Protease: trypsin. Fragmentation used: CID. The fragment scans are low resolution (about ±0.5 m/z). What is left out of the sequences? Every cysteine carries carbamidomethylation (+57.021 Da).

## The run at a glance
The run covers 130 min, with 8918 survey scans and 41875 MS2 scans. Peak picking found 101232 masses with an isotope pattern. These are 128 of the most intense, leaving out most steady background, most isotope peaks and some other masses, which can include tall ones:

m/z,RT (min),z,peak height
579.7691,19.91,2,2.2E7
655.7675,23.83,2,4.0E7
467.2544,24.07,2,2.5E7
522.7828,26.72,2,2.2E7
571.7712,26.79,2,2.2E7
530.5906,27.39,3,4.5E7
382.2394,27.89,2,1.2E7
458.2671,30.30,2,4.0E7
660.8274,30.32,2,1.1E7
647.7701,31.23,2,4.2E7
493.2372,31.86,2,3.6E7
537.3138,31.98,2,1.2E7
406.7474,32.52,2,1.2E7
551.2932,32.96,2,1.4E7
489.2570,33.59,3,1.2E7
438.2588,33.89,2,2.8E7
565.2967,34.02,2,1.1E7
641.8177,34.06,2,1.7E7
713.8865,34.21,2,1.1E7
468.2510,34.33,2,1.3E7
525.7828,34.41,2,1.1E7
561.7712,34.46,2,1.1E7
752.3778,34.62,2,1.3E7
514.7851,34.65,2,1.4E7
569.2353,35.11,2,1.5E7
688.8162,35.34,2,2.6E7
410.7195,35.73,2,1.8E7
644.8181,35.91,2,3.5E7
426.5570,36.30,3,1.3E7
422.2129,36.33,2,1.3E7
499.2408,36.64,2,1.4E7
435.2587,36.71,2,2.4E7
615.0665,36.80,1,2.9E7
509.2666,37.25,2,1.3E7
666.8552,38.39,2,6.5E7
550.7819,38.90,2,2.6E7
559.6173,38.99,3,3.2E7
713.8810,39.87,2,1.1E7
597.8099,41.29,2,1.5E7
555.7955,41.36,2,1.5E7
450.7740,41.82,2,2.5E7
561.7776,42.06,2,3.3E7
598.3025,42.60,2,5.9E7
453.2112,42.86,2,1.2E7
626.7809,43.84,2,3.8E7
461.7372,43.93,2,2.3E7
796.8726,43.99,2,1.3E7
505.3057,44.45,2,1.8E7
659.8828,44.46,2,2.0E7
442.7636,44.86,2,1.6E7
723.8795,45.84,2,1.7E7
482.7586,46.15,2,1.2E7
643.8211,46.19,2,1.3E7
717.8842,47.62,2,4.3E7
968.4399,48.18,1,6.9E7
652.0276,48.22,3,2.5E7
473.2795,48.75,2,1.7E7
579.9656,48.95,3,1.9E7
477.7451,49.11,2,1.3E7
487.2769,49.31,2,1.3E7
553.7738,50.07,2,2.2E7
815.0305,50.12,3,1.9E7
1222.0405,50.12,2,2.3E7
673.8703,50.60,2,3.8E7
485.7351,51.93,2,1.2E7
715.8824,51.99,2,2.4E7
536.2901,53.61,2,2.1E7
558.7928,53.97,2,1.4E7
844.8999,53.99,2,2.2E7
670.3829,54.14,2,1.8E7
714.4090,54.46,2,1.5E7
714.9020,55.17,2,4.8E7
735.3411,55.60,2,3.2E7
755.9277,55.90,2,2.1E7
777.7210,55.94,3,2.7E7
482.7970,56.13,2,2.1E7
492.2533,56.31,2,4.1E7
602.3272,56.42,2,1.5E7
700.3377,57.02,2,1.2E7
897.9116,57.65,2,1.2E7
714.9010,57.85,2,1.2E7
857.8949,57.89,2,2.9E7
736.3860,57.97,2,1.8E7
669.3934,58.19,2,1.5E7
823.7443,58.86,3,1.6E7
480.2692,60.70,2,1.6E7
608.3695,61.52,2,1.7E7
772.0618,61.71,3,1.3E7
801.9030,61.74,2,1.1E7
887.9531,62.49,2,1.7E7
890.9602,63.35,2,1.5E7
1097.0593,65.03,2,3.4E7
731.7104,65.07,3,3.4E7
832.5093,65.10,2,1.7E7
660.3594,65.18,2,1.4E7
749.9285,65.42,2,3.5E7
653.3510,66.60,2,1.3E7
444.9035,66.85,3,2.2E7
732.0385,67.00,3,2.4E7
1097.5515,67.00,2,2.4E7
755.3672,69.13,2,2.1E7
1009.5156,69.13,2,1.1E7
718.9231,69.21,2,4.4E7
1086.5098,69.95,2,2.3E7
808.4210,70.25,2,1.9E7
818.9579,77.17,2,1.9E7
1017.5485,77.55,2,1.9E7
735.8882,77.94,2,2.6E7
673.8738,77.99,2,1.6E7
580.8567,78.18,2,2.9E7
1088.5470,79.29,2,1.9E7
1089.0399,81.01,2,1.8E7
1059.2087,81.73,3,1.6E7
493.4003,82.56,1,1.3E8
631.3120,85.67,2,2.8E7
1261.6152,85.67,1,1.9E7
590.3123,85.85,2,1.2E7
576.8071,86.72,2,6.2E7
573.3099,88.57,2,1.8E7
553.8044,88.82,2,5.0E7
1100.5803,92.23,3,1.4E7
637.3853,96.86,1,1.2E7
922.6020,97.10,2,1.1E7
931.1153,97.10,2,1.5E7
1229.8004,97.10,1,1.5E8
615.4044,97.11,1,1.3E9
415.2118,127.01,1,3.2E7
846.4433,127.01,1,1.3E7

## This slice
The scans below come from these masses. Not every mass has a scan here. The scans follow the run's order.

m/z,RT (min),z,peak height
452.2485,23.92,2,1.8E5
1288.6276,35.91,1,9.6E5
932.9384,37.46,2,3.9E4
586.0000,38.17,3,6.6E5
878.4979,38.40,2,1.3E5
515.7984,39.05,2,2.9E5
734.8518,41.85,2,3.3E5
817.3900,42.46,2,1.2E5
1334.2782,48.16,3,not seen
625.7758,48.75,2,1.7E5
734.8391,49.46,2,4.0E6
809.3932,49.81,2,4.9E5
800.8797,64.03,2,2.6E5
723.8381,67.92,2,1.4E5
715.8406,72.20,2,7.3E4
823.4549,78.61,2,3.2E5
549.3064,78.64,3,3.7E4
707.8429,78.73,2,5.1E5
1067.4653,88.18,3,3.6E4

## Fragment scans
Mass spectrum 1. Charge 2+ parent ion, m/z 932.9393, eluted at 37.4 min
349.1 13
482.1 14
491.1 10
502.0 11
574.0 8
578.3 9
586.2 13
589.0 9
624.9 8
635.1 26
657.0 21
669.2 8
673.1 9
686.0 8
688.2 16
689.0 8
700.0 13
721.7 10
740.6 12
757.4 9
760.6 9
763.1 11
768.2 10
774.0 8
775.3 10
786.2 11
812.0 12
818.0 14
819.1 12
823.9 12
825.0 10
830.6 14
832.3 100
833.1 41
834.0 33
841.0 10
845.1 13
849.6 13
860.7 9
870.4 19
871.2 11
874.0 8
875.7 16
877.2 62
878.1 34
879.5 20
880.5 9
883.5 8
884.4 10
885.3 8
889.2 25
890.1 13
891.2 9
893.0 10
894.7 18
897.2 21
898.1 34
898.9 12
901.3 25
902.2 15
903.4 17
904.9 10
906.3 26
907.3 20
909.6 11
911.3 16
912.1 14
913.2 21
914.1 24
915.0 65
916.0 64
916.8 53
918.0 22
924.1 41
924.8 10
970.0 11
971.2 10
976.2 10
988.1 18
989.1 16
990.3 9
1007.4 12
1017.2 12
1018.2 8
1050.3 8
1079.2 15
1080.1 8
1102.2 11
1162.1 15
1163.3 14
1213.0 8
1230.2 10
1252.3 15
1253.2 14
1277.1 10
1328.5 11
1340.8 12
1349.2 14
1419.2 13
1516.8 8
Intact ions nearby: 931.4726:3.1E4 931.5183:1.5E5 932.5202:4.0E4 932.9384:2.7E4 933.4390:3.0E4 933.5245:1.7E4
First choice: SNPFAADDAVNQGSAATTK
Confidence: very strong
Assigned peaks: 349.1 y3; 491.1 y5; 635.1 y7; 763.1 y8; 877.2 y9; 976.2 y10; 1162.1 y12; 832.3 y17++; 818.0 b8; 889.2 b9; 988.1 b10; 1102.2 b11; 1230.2 b12; 686.0 b7-NH3; 924.1 p-H2O++; 878.1 y9 13C; 890.1 b9 13C; 1163.3 y12 13C

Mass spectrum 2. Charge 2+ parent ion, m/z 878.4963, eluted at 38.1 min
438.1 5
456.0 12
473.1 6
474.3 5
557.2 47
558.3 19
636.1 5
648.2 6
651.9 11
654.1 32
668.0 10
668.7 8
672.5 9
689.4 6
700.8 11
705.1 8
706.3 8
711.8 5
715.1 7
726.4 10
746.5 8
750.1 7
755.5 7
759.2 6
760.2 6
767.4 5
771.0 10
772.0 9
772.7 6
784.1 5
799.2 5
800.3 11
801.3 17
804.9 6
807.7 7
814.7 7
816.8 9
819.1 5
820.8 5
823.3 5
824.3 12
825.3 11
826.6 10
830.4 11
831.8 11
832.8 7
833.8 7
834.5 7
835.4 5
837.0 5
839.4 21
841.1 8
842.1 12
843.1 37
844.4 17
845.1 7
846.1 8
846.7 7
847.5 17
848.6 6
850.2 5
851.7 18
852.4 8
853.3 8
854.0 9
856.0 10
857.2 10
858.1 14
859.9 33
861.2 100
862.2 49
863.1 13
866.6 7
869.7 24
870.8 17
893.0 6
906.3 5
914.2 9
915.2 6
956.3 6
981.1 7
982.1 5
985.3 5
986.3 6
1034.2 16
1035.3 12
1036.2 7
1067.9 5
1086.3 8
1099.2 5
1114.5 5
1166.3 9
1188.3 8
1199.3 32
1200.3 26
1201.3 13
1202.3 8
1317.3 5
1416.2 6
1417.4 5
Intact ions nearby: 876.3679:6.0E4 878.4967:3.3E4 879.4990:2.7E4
First choice: KLVVETTANQDPLVTK
Confidence: very strong
Assigned peaks: 557.2 y5; 800.3 y7; 914.2 y8; 985.3 y9; 1086.3 y10; 771.0 b7; 842.1 b8; 956.3 b9; 1199.3 b11; 654.1 y6-H2O; 824.3 b8-H2O; 558.3 y5 13C; 915.2 y8 13C; 1200.3 b11 13C

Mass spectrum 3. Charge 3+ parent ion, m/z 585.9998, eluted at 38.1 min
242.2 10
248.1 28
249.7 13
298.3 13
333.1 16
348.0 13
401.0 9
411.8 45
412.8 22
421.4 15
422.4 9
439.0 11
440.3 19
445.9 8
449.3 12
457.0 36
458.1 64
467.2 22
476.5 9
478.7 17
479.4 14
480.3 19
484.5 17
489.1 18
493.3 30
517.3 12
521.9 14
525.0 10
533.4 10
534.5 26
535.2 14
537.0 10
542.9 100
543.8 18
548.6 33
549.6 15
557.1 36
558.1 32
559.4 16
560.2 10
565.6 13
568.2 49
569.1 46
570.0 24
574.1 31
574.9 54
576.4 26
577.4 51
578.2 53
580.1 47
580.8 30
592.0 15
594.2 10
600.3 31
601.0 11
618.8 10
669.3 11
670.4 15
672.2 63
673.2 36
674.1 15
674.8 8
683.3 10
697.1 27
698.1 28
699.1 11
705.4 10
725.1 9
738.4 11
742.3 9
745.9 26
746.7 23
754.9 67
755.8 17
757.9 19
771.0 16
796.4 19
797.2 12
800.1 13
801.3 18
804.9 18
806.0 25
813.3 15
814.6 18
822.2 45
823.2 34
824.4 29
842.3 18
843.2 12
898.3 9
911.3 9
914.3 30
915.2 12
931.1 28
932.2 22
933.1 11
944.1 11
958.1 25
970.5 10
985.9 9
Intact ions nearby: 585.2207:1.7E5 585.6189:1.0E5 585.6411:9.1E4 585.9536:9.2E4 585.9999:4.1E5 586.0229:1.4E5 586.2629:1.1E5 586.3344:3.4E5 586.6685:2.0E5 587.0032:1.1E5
The same neutral mass as scan 2, in a different charge state and at about the same time. The peaks in common include scan 2's b8, y5, y7 and y8.
First choice: KLVVETTANQDPLVTK
Confidence: very strong
Assigned peaks: 248.1 y2; 557.1 y5; 672.2 y6; 800.1 y7; 914.3 y8; 458.1 y8++; 493.3 y9++; 594.2 y11++; 757.9 y14++; 842.3 b8; 478.7 b9++; 542.9 b10++; 600.3 b11++; 705.4 b13++; 754.9 b14++; 580.1 p-H2O+++; 673.2 y6 13C; 843.2 b8 13C; 915.2 y8 13C

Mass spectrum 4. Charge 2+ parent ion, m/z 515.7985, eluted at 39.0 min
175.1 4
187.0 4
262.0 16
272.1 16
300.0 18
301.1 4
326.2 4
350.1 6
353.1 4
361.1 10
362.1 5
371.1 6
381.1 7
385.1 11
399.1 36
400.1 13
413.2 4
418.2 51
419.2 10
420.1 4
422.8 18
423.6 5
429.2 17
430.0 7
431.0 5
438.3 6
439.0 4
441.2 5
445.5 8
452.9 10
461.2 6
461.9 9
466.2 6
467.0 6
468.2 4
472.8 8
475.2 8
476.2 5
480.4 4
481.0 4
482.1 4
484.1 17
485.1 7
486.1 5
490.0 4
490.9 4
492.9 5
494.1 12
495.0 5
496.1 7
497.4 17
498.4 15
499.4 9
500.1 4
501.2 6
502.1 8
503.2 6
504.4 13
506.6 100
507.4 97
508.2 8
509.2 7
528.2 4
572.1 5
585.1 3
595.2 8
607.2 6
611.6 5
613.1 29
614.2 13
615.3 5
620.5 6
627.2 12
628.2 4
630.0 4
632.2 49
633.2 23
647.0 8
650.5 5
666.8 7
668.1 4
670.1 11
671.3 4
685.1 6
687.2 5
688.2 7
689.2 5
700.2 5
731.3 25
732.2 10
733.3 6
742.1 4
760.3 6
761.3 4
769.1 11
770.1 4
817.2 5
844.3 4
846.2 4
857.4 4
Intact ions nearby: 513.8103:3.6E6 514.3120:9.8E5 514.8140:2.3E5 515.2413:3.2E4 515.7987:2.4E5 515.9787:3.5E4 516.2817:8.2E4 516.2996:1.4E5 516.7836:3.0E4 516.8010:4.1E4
First choice: ADIVLTGVSR
Confidence: very strong
Assigned peaks: 175.1 y1; 262.0 y2; 361.1 y3; 418.2 y4; 632.2 y6; 731.3 y7; 422.8 y8++; 187.0 b2; 300.0 b3; 399.1 b4; 613.1 b6; 670.1 b7; 381.1 b4-H2O; 494.1 b5-H2O; 595.2 b6-H2O; 272.1 a3; 371.1 a4; 506.6 p-H2O++; 419.2 y4 13C; 614.2 b6 13C; 633.2 y6 13C; 671.3 b7 13C; 732.2 y7 13C

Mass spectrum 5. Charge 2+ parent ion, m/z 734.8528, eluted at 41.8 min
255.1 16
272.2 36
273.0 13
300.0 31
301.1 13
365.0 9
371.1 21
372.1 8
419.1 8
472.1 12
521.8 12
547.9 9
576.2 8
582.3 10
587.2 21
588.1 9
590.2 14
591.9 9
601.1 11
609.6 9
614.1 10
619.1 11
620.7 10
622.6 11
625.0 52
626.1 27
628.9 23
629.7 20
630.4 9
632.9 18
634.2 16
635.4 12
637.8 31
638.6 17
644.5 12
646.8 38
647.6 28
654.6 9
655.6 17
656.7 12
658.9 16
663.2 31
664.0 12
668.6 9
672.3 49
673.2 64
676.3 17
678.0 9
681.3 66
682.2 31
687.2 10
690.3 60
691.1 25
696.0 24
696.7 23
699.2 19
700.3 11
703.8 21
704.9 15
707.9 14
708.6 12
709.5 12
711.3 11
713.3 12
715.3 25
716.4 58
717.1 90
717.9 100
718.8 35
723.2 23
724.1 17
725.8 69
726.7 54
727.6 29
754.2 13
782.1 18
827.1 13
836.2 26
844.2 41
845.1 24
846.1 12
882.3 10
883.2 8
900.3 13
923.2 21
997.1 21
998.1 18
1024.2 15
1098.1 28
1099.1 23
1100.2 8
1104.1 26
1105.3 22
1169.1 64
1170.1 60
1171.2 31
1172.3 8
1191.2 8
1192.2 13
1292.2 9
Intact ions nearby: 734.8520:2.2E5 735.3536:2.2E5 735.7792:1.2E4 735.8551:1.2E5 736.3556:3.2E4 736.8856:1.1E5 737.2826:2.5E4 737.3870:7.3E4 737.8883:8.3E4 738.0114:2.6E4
First choice: WLATDKEPYSTSA
Confidence: very strong
Assigned peaks: 365.0 y4; 625.0 y6; 754.2 y7; 882.3 y8; 997.1 y9; 1098.1 y10; 1169.1 y11; 300.0 b2; 371.1 b3; 472.1 b4; 587.2 b5; 715.3 b6; 844.2 b7; 1104.1 b9; 1191.2 b10; 646.8 b11++; 690.3 b12++; 923.2 b8-H2O; 272.2 a2; 725.8 p-H2O++; 588.1 b5 13C; 626.1 y6 13C; 845.1 b7 13C; 883.2 y8 13C; 1099.1 y10 13C; 1105.3 b9 13C; 1170.1 y11 13C

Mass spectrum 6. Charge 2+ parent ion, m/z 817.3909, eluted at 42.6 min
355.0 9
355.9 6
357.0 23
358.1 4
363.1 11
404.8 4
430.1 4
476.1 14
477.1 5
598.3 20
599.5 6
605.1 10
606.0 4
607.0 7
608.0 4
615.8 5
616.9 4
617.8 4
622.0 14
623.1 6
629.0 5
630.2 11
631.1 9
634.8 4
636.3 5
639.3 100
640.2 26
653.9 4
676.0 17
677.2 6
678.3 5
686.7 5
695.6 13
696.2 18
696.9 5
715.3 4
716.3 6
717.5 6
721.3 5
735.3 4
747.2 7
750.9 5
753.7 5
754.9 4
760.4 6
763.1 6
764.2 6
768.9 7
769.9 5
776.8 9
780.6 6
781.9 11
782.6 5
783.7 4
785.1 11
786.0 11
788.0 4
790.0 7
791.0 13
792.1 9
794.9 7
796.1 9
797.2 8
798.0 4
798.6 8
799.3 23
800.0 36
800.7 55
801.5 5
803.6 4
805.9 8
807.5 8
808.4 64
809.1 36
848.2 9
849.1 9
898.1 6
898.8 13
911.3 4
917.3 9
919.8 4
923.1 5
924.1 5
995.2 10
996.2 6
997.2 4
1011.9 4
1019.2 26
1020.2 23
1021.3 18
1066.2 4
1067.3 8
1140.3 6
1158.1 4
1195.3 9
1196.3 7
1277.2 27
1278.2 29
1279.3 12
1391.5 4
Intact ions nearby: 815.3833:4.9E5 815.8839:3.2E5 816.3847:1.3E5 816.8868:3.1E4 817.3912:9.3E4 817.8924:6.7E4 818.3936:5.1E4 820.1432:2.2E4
First choice: QDLPNAM(ox)TAAEITDK
Confidence: very strong
Assigned peaks: 363.1 y3; 476.1 y4; 605.1 y5; 676.0 y6; 747.2 y7; 848.2 y8; 995.2 y9; 1066.2 y10; 1277.2 y12; 695.6 y13++; 357.0 b3; 786.0 b7; 622.0 b6-NH3; 1140.3 b11-H2O; 639.3 y12++ or b6; 808.4 p-H2O++; 358.1 b3 13C; 477.1 y4 13C; 606.0 y5 13C; 623.1 b6-NH3 13C; 677.2 y6 13C; 996.2 y9 13C

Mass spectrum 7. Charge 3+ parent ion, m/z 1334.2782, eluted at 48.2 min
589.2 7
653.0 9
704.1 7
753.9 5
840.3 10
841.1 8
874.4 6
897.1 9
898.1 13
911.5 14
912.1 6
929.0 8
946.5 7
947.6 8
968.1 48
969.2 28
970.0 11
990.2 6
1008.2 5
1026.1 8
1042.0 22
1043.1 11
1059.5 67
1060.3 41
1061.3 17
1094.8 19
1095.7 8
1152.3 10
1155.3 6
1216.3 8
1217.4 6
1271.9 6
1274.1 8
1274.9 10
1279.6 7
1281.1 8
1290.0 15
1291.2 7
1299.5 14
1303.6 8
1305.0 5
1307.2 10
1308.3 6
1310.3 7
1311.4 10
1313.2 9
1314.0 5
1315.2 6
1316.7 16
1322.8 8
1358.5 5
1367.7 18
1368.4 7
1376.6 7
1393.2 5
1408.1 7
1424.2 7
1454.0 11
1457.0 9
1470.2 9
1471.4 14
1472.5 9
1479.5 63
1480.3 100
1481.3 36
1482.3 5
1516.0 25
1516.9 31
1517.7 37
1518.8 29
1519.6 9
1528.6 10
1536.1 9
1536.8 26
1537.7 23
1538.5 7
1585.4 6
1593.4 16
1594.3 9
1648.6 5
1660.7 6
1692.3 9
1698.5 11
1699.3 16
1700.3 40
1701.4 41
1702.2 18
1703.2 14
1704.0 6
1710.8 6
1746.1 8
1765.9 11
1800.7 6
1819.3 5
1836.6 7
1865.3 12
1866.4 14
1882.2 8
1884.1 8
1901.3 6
First choice: QAEAAESQLNPQADDENAPQVNSSVETETNKDLEEAK via the M+1 peak
Confidence: moderate
Next best: QAEAAESQ(deam)LNPQADDENAPQVNSSVETETNKDLEEAK (very weak); QAEAAESQLNPQADDEN(deam)APQVNSSVETETNKDLEEAK (very weak)
Assigned peaks (best match): 589.2 y5; 946.5 y8; 1059.5 y19++; 1274.1 y23++; 1479.5 y27++; 1536.8 y28++; 1593.4 y29++; 1700.3 y31++; 1800.7 y33++; 1836.6 y34++; 1322.8 y24-H2O++; 911.5 b9-NH3; 1152.3 y21++ or b22-H2O++

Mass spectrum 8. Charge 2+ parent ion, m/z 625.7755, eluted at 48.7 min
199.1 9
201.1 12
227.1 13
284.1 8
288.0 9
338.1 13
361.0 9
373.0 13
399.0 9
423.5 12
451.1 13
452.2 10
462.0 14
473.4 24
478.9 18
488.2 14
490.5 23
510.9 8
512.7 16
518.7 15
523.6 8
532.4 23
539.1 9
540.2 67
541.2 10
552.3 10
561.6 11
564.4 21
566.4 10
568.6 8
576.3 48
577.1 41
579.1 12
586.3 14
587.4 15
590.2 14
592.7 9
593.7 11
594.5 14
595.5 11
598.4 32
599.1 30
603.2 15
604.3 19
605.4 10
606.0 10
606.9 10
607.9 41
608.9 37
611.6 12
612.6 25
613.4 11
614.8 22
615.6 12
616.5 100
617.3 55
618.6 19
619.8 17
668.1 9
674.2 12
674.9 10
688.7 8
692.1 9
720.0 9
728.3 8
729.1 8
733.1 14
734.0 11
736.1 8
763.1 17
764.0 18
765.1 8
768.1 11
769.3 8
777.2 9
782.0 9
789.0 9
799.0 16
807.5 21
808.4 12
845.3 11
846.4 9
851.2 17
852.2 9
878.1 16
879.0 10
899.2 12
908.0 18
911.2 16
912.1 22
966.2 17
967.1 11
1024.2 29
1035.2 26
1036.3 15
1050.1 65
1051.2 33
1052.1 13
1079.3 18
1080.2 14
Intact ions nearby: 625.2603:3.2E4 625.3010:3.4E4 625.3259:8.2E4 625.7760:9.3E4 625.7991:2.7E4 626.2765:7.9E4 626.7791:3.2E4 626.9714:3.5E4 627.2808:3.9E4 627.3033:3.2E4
First choice: VTGDDWDTWR
Confidence: strong
Assigned peaks: 361.0 y2; 576.3 y9++; 201.1 b2; 488.2 b5; 674.2 b6; 616.5 p-H2O++

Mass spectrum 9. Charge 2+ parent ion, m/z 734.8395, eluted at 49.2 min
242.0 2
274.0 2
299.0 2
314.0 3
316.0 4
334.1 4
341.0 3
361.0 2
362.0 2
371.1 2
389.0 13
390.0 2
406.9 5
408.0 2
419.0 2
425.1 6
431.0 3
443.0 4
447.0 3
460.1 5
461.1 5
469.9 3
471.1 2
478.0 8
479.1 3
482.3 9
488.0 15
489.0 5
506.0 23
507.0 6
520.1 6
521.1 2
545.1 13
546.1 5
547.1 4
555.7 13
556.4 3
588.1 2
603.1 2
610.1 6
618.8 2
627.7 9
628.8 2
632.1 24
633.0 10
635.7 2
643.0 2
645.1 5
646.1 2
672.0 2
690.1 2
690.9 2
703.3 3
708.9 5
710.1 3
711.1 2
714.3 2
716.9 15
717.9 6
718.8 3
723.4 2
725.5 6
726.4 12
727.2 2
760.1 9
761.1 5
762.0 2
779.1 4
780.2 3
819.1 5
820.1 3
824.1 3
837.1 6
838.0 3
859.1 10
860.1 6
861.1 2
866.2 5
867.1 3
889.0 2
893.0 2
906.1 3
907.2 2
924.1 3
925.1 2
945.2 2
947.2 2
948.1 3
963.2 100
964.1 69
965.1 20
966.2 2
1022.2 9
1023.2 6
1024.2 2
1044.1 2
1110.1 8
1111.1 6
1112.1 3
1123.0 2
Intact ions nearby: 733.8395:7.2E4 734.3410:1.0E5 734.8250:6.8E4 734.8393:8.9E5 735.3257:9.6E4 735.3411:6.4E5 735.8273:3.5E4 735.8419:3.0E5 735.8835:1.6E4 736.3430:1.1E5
First choice: VDGSFPSFSPTGDR
Confidence: very strong
Assigned peaks: 545.1 y5; 632.1 y6; 779.1 y7; 866.2 y8; 963.2 y9; 482.3 y9++; 1110.1 y10; 555.7 y10++; 627.7 y12++; 506.0 b5; 837.1 b8; 924.1 b9; 431.0 y4-NH3; 945.2 y9-H2O; 341.0 b4-H2O; 488.0 b5-H2O; 819.1 b8-H2O; 906.1 b9-H2O; 478.0 a5; 489.0 b5-H2O 13C; 507.0 b5 13C; 546.1 y5 13C; 633.0 y6 13C; 820.1 b8-H2O 13C; 838.0 b8 13C; 867.1 y8 13C; 907.2 b9-H2O 13C; 925.1 b9 13C; 964.1 y9 13C; 1111.1 y10 13C

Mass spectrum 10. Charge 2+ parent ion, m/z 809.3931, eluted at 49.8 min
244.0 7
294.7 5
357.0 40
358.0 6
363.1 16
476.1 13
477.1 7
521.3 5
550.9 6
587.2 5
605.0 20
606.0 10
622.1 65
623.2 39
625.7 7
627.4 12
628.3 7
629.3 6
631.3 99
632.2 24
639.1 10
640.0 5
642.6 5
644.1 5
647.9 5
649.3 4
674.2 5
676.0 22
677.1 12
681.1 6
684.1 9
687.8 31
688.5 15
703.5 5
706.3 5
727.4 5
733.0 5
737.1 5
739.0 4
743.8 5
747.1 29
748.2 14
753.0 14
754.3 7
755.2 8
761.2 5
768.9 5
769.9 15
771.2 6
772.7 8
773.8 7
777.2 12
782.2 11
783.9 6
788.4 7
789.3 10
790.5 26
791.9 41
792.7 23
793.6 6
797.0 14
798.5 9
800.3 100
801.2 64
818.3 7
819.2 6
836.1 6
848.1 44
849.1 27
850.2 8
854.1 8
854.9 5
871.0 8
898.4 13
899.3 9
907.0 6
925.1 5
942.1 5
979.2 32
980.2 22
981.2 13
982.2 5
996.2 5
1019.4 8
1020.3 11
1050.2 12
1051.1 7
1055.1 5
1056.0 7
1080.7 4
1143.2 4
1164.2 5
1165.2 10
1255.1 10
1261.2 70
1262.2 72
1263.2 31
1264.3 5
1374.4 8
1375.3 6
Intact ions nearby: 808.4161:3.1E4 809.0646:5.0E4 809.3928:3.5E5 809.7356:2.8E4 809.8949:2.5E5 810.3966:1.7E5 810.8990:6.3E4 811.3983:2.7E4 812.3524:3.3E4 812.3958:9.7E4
Relative to scan 6, this peptide measures about 16.00 Da lighter. The peaks in common include scan 6's b3, y3, y4, y5, y6, y7 and y8. Shifted by that mass, divided by the ion's charge: scan 6's y9 to 979.2, y10 to 1050.2, y12 to 1261.2, y13++ to 687.8.
First choice: QDLPNAMTAAEITDK
Confidence: very strong
Assigned peaks: 363.1 y3; 476.1 y4; 605.0 y5; 676.0 y6; 747.1 y7; 848.1 y8; 979.2 y9; 1050.2 y10; 1261.2 y12; 631.3 y12++; 1374.4 y13; 687.8 y13++; 357.0 b3; 639.1 b6; 871.0 b8; 942.1 b9; 550.9 b5-NH3; 753.0 b7-NH3; 854.1 b8-NH3; 925.1 b9-NH3; 996.2 b10-NH3; 622.1 y12-H2O++ or b6-NH3; 800.3 p-H2O++; 358.0 b3 13C; 606.0 y5 13C; 640.0 b6 13C; 677.1 y6 13C; 748.2 y7 13C; 849.1 y8 13C; 854.9 b8-NH3 13C; 980.2 y9 13C; 1051.1 y10 13C; 1375.3 y13 13C

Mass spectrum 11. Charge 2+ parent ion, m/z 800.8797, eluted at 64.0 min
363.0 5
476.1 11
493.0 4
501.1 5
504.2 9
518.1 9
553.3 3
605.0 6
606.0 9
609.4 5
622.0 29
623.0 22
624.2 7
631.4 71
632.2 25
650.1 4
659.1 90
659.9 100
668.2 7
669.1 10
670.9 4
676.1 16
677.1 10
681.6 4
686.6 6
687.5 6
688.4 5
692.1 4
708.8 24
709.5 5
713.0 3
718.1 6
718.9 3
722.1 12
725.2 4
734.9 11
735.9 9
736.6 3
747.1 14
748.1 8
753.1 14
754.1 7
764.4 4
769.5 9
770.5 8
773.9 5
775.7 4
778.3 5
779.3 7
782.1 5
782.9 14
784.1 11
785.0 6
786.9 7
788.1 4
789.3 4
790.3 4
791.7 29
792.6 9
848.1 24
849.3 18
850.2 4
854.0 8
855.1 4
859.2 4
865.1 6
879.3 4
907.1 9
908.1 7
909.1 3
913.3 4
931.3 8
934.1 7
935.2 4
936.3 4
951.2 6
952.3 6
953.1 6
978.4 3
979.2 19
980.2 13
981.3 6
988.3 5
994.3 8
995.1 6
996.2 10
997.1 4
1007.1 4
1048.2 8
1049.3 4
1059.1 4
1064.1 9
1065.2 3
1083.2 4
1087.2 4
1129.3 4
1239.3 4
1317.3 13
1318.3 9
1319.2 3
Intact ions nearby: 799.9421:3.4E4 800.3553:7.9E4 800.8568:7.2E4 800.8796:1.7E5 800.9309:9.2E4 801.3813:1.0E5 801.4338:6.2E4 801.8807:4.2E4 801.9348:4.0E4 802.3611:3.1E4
Compared with scan 10, the neutral mass is about 17.03 Da lighter. The peaks in common include that scan's y3, y4, y6, y7, y8 and y12++. Moved by the same mass: scan 10's b6 to 622.0, b8 to 854.0.
First choice: (pyro)-QDLPNAMTAAEITDK
Confidence: very strong
Assigned peaks: 363.0 y3; 476.1 y4; 676.1 y6; 747.1 y7; 848.1 y8; 631.4 y12++; 622.0 b6; 753.1 b7; 854.0 b8; 996.2 b10; 659.1 y6-NH3; 907.1 b9-H2O; 979.2 y9 or b10-NH3; 791.7 p-H2O++; 748.1 y7 13C; 754.1 b7 13C; 855.1 b8 13C; 997.1 b10 13C

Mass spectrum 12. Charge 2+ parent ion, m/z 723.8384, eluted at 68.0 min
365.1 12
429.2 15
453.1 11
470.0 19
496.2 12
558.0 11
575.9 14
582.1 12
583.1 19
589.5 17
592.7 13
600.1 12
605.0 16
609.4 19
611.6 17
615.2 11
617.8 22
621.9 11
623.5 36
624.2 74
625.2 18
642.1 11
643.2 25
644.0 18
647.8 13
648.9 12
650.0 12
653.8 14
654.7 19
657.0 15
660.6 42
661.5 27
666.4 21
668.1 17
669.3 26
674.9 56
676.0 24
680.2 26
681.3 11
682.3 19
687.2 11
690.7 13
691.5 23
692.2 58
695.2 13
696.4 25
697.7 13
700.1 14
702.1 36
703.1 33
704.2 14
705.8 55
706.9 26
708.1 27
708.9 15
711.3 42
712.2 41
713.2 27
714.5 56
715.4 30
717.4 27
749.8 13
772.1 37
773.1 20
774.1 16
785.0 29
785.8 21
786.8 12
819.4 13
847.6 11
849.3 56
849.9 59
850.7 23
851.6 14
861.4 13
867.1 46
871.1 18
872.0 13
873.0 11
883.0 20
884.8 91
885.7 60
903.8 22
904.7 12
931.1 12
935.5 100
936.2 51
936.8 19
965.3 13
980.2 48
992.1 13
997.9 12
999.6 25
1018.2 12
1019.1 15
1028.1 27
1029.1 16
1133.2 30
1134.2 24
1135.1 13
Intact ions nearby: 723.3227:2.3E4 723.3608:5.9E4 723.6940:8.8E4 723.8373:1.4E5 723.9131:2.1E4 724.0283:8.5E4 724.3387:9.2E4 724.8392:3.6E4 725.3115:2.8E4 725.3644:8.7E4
First choice: VTIDM(ox)VEM(ox)MFAK
Confidence: weak
Next best: VTIDM(ox)VEMM(ox)FAK (very weak)
Assigned peaks (best match): 365.1 y3; 496.2 y4; 643.2 y5; 772.1 y6; 871.1 y7; 1018.2 y8; 1133.2 y9; 623.5 y10++; 429.2 b4; 657.0 b6-H2O; 714.5 p-H2O++; 773.1 y6 13C; 872.0 y7 13C; 1134.2 y9 13C

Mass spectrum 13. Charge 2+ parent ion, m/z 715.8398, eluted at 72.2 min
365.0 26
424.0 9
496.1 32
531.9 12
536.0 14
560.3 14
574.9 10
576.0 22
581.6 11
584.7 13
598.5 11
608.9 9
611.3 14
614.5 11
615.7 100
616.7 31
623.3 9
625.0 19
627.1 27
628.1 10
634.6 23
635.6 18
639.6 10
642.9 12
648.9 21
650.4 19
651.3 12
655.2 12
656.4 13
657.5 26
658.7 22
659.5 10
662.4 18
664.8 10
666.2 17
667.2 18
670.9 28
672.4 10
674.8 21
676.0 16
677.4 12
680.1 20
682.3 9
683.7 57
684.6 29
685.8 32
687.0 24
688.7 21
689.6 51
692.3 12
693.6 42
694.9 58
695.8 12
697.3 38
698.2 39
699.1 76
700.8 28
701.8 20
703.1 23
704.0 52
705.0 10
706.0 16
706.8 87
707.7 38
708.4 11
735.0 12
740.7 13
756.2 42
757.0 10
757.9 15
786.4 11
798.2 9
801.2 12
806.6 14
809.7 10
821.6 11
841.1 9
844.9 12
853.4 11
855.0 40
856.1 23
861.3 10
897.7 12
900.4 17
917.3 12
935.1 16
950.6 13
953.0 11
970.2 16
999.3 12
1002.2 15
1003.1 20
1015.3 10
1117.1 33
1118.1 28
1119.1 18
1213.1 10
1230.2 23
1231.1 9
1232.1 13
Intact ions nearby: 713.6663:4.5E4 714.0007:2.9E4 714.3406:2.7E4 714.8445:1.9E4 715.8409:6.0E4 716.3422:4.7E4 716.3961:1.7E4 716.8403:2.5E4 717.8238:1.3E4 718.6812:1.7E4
First choice: VTIDM(ox)VEMMFAK
Confidence: very strong
Assigned peaks: 365.0 y3; 496.1 y4; 627.1 y5; 756.2 y6; 1117.1 y9; 615.7 y10++; 576.0 b5; 917.3 b8-H2O; 706.8 p-H2O++; 628.1 y5 13C; 757.0 y6 13C; 1118.1 y9 13C

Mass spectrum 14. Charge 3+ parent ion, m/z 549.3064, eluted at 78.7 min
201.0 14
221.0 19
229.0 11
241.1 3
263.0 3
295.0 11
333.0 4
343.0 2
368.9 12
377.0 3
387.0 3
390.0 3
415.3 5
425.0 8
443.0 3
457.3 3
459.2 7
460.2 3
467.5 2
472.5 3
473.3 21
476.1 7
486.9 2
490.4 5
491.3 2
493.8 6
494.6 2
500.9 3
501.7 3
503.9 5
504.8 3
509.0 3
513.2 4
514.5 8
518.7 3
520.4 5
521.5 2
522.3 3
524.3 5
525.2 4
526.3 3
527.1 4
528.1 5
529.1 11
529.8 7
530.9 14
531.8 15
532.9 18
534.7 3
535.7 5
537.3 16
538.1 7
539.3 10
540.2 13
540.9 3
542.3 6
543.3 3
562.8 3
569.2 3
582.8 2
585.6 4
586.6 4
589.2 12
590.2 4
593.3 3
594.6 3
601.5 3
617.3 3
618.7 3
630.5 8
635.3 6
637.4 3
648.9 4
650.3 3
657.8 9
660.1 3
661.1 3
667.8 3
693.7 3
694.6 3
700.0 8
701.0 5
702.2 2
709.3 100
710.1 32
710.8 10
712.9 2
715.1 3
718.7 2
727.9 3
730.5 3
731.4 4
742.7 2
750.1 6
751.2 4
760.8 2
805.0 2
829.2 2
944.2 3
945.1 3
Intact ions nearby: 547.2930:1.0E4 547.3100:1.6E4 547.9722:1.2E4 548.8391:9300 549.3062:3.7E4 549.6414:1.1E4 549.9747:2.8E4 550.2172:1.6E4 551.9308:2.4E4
First choice: DIPLETQFLLVETK
Confidence: very strong
Assigned peaks: 377.0 y3; 476.1 y4; 589.2 y5; 295.0 y5++; 709.3 y12++; 229.0 b2; 529.1 b9++; 530.9 y9-H2O++; 201.0 a2; 540.2 y9++ or a5; 590.2 y5 13C

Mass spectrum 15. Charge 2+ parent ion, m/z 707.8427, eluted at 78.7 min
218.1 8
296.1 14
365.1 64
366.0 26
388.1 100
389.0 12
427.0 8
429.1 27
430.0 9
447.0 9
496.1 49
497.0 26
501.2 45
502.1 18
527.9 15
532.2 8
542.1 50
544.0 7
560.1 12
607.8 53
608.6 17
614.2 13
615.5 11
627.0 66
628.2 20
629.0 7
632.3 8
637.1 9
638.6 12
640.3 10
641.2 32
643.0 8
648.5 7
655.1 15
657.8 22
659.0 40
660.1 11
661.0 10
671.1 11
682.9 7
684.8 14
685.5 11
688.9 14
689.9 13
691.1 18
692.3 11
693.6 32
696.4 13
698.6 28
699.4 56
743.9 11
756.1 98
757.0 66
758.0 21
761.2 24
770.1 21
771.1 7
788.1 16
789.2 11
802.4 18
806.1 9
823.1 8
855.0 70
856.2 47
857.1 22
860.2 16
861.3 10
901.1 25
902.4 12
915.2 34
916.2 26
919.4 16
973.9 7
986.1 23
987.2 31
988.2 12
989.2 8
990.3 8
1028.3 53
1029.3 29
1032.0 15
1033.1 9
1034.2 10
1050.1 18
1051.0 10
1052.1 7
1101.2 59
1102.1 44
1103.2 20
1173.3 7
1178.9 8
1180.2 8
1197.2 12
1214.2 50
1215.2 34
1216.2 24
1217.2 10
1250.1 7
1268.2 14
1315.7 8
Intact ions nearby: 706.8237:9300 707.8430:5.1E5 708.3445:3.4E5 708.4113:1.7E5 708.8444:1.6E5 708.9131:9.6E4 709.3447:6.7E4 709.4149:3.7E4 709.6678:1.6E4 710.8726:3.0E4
Compared with scan 13, this peptide measures about 15.99 Da lighter. Recurring here: that scan's y3, y4, y5 and y6. Shifted by that mass, divided by the ion's charge: that scan's b5 to 560.1, y9 to 1101.2, y10++ to 607.8.
First choice: VTIDMVEMMFAK
Confidence: very strong
Assigned peaks: 218.1 y2; 365.1 y3; 496.1 y4; 627.0 y5; 756.1 y6; 855.0 y7; 986.1 y8; 1101.2 y9; 1214.2 y10; 607.8 y10++; 429.1 b4; 560.1 b5; 659.0 b6; 788.1 b7; 919.4 b8; 1050.1 b9; 1197.2 b10; 1268.2 b11; 296.1 b3-H2O; 641.2 b6-H2O; 770.1 b7-H2O; 901.1 b8-H2O; 542.1 b5-H2O or y9-H2O++; 698.6 p-H2O++; 699.4 p-NH3++; 430.0 b4 13C; 628.2 y5 13C; 660.1 b6 13C; 771.1 b7-H2O 13C; 856.2 y7 13C; 1051.0 b9 13C; 1102.1 y9 13C; 1215.2 y10 13C

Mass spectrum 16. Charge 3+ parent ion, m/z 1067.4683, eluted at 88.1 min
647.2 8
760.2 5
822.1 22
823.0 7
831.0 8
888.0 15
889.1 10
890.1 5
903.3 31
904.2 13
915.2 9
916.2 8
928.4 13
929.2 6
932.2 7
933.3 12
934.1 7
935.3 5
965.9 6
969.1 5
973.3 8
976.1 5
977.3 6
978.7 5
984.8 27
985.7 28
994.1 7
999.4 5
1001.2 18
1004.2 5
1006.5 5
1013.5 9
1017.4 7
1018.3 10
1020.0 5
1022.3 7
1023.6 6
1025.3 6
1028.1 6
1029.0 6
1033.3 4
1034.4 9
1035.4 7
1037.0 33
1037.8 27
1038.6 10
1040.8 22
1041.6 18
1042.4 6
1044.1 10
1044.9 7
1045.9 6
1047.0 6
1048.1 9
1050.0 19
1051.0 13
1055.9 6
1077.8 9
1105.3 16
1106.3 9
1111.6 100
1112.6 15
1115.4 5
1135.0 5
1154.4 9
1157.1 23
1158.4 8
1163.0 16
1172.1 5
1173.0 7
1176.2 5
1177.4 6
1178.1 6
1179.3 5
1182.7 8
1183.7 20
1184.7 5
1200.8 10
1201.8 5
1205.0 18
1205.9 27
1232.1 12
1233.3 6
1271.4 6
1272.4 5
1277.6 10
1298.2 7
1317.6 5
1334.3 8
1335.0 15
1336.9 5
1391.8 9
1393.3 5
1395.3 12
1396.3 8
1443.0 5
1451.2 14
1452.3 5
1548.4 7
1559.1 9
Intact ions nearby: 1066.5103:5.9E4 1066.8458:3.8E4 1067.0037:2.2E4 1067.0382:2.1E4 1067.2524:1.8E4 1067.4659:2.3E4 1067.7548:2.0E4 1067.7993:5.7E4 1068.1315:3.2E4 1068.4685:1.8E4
First choice: WDEESPLDFLYYGEYQNYGPGADTSQR
Confidence: strong
Assigned peaks: 822.1 y15++; 903.3 y16++; 984.8 y17++; 1277.6 y22++; 647.2 b5; 1018.3 b16++; 1157.1 b18++

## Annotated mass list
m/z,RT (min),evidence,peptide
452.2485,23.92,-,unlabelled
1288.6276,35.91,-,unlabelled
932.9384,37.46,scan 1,SNPFAADDAVNQGSAATTK
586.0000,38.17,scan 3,KLVVETTANQDPLVTK
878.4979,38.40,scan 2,KLVVETTANQDPLVTK
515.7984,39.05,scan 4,ADIVLTGVSR
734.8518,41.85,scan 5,WLATDKEPYSTSA
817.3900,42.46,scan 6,QDLPNAM(ox)TAAEITDK
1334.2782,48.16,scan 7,QAEAAESQLNPQADDENAPQVNSSVETETNKDLEEAK via the M+1 peak (uncertain)
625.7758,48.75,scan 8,VTGDDWDTWR
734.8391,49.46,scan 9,VDGSFPSFSPTGDR
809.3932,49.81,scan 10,QDLPNAMTAAEITDK
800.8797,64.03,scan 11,(pyro)-QDLPNAMTAAEITDK
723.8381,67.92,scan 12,VTIDM(ox)VEM(ox)MFAK (site uncertain)
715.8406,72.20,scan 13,VTIDM(ox)VEMMFAK
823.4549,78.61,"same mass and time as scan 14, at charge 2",DIPLETQFLLVETK
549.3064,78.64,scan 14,DIPLETQFLLVETK
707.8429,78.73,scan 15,VTIDMVEMMFAK
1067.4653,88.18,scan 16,WDEESPLDFLYYGEYQNYGPGADTSQR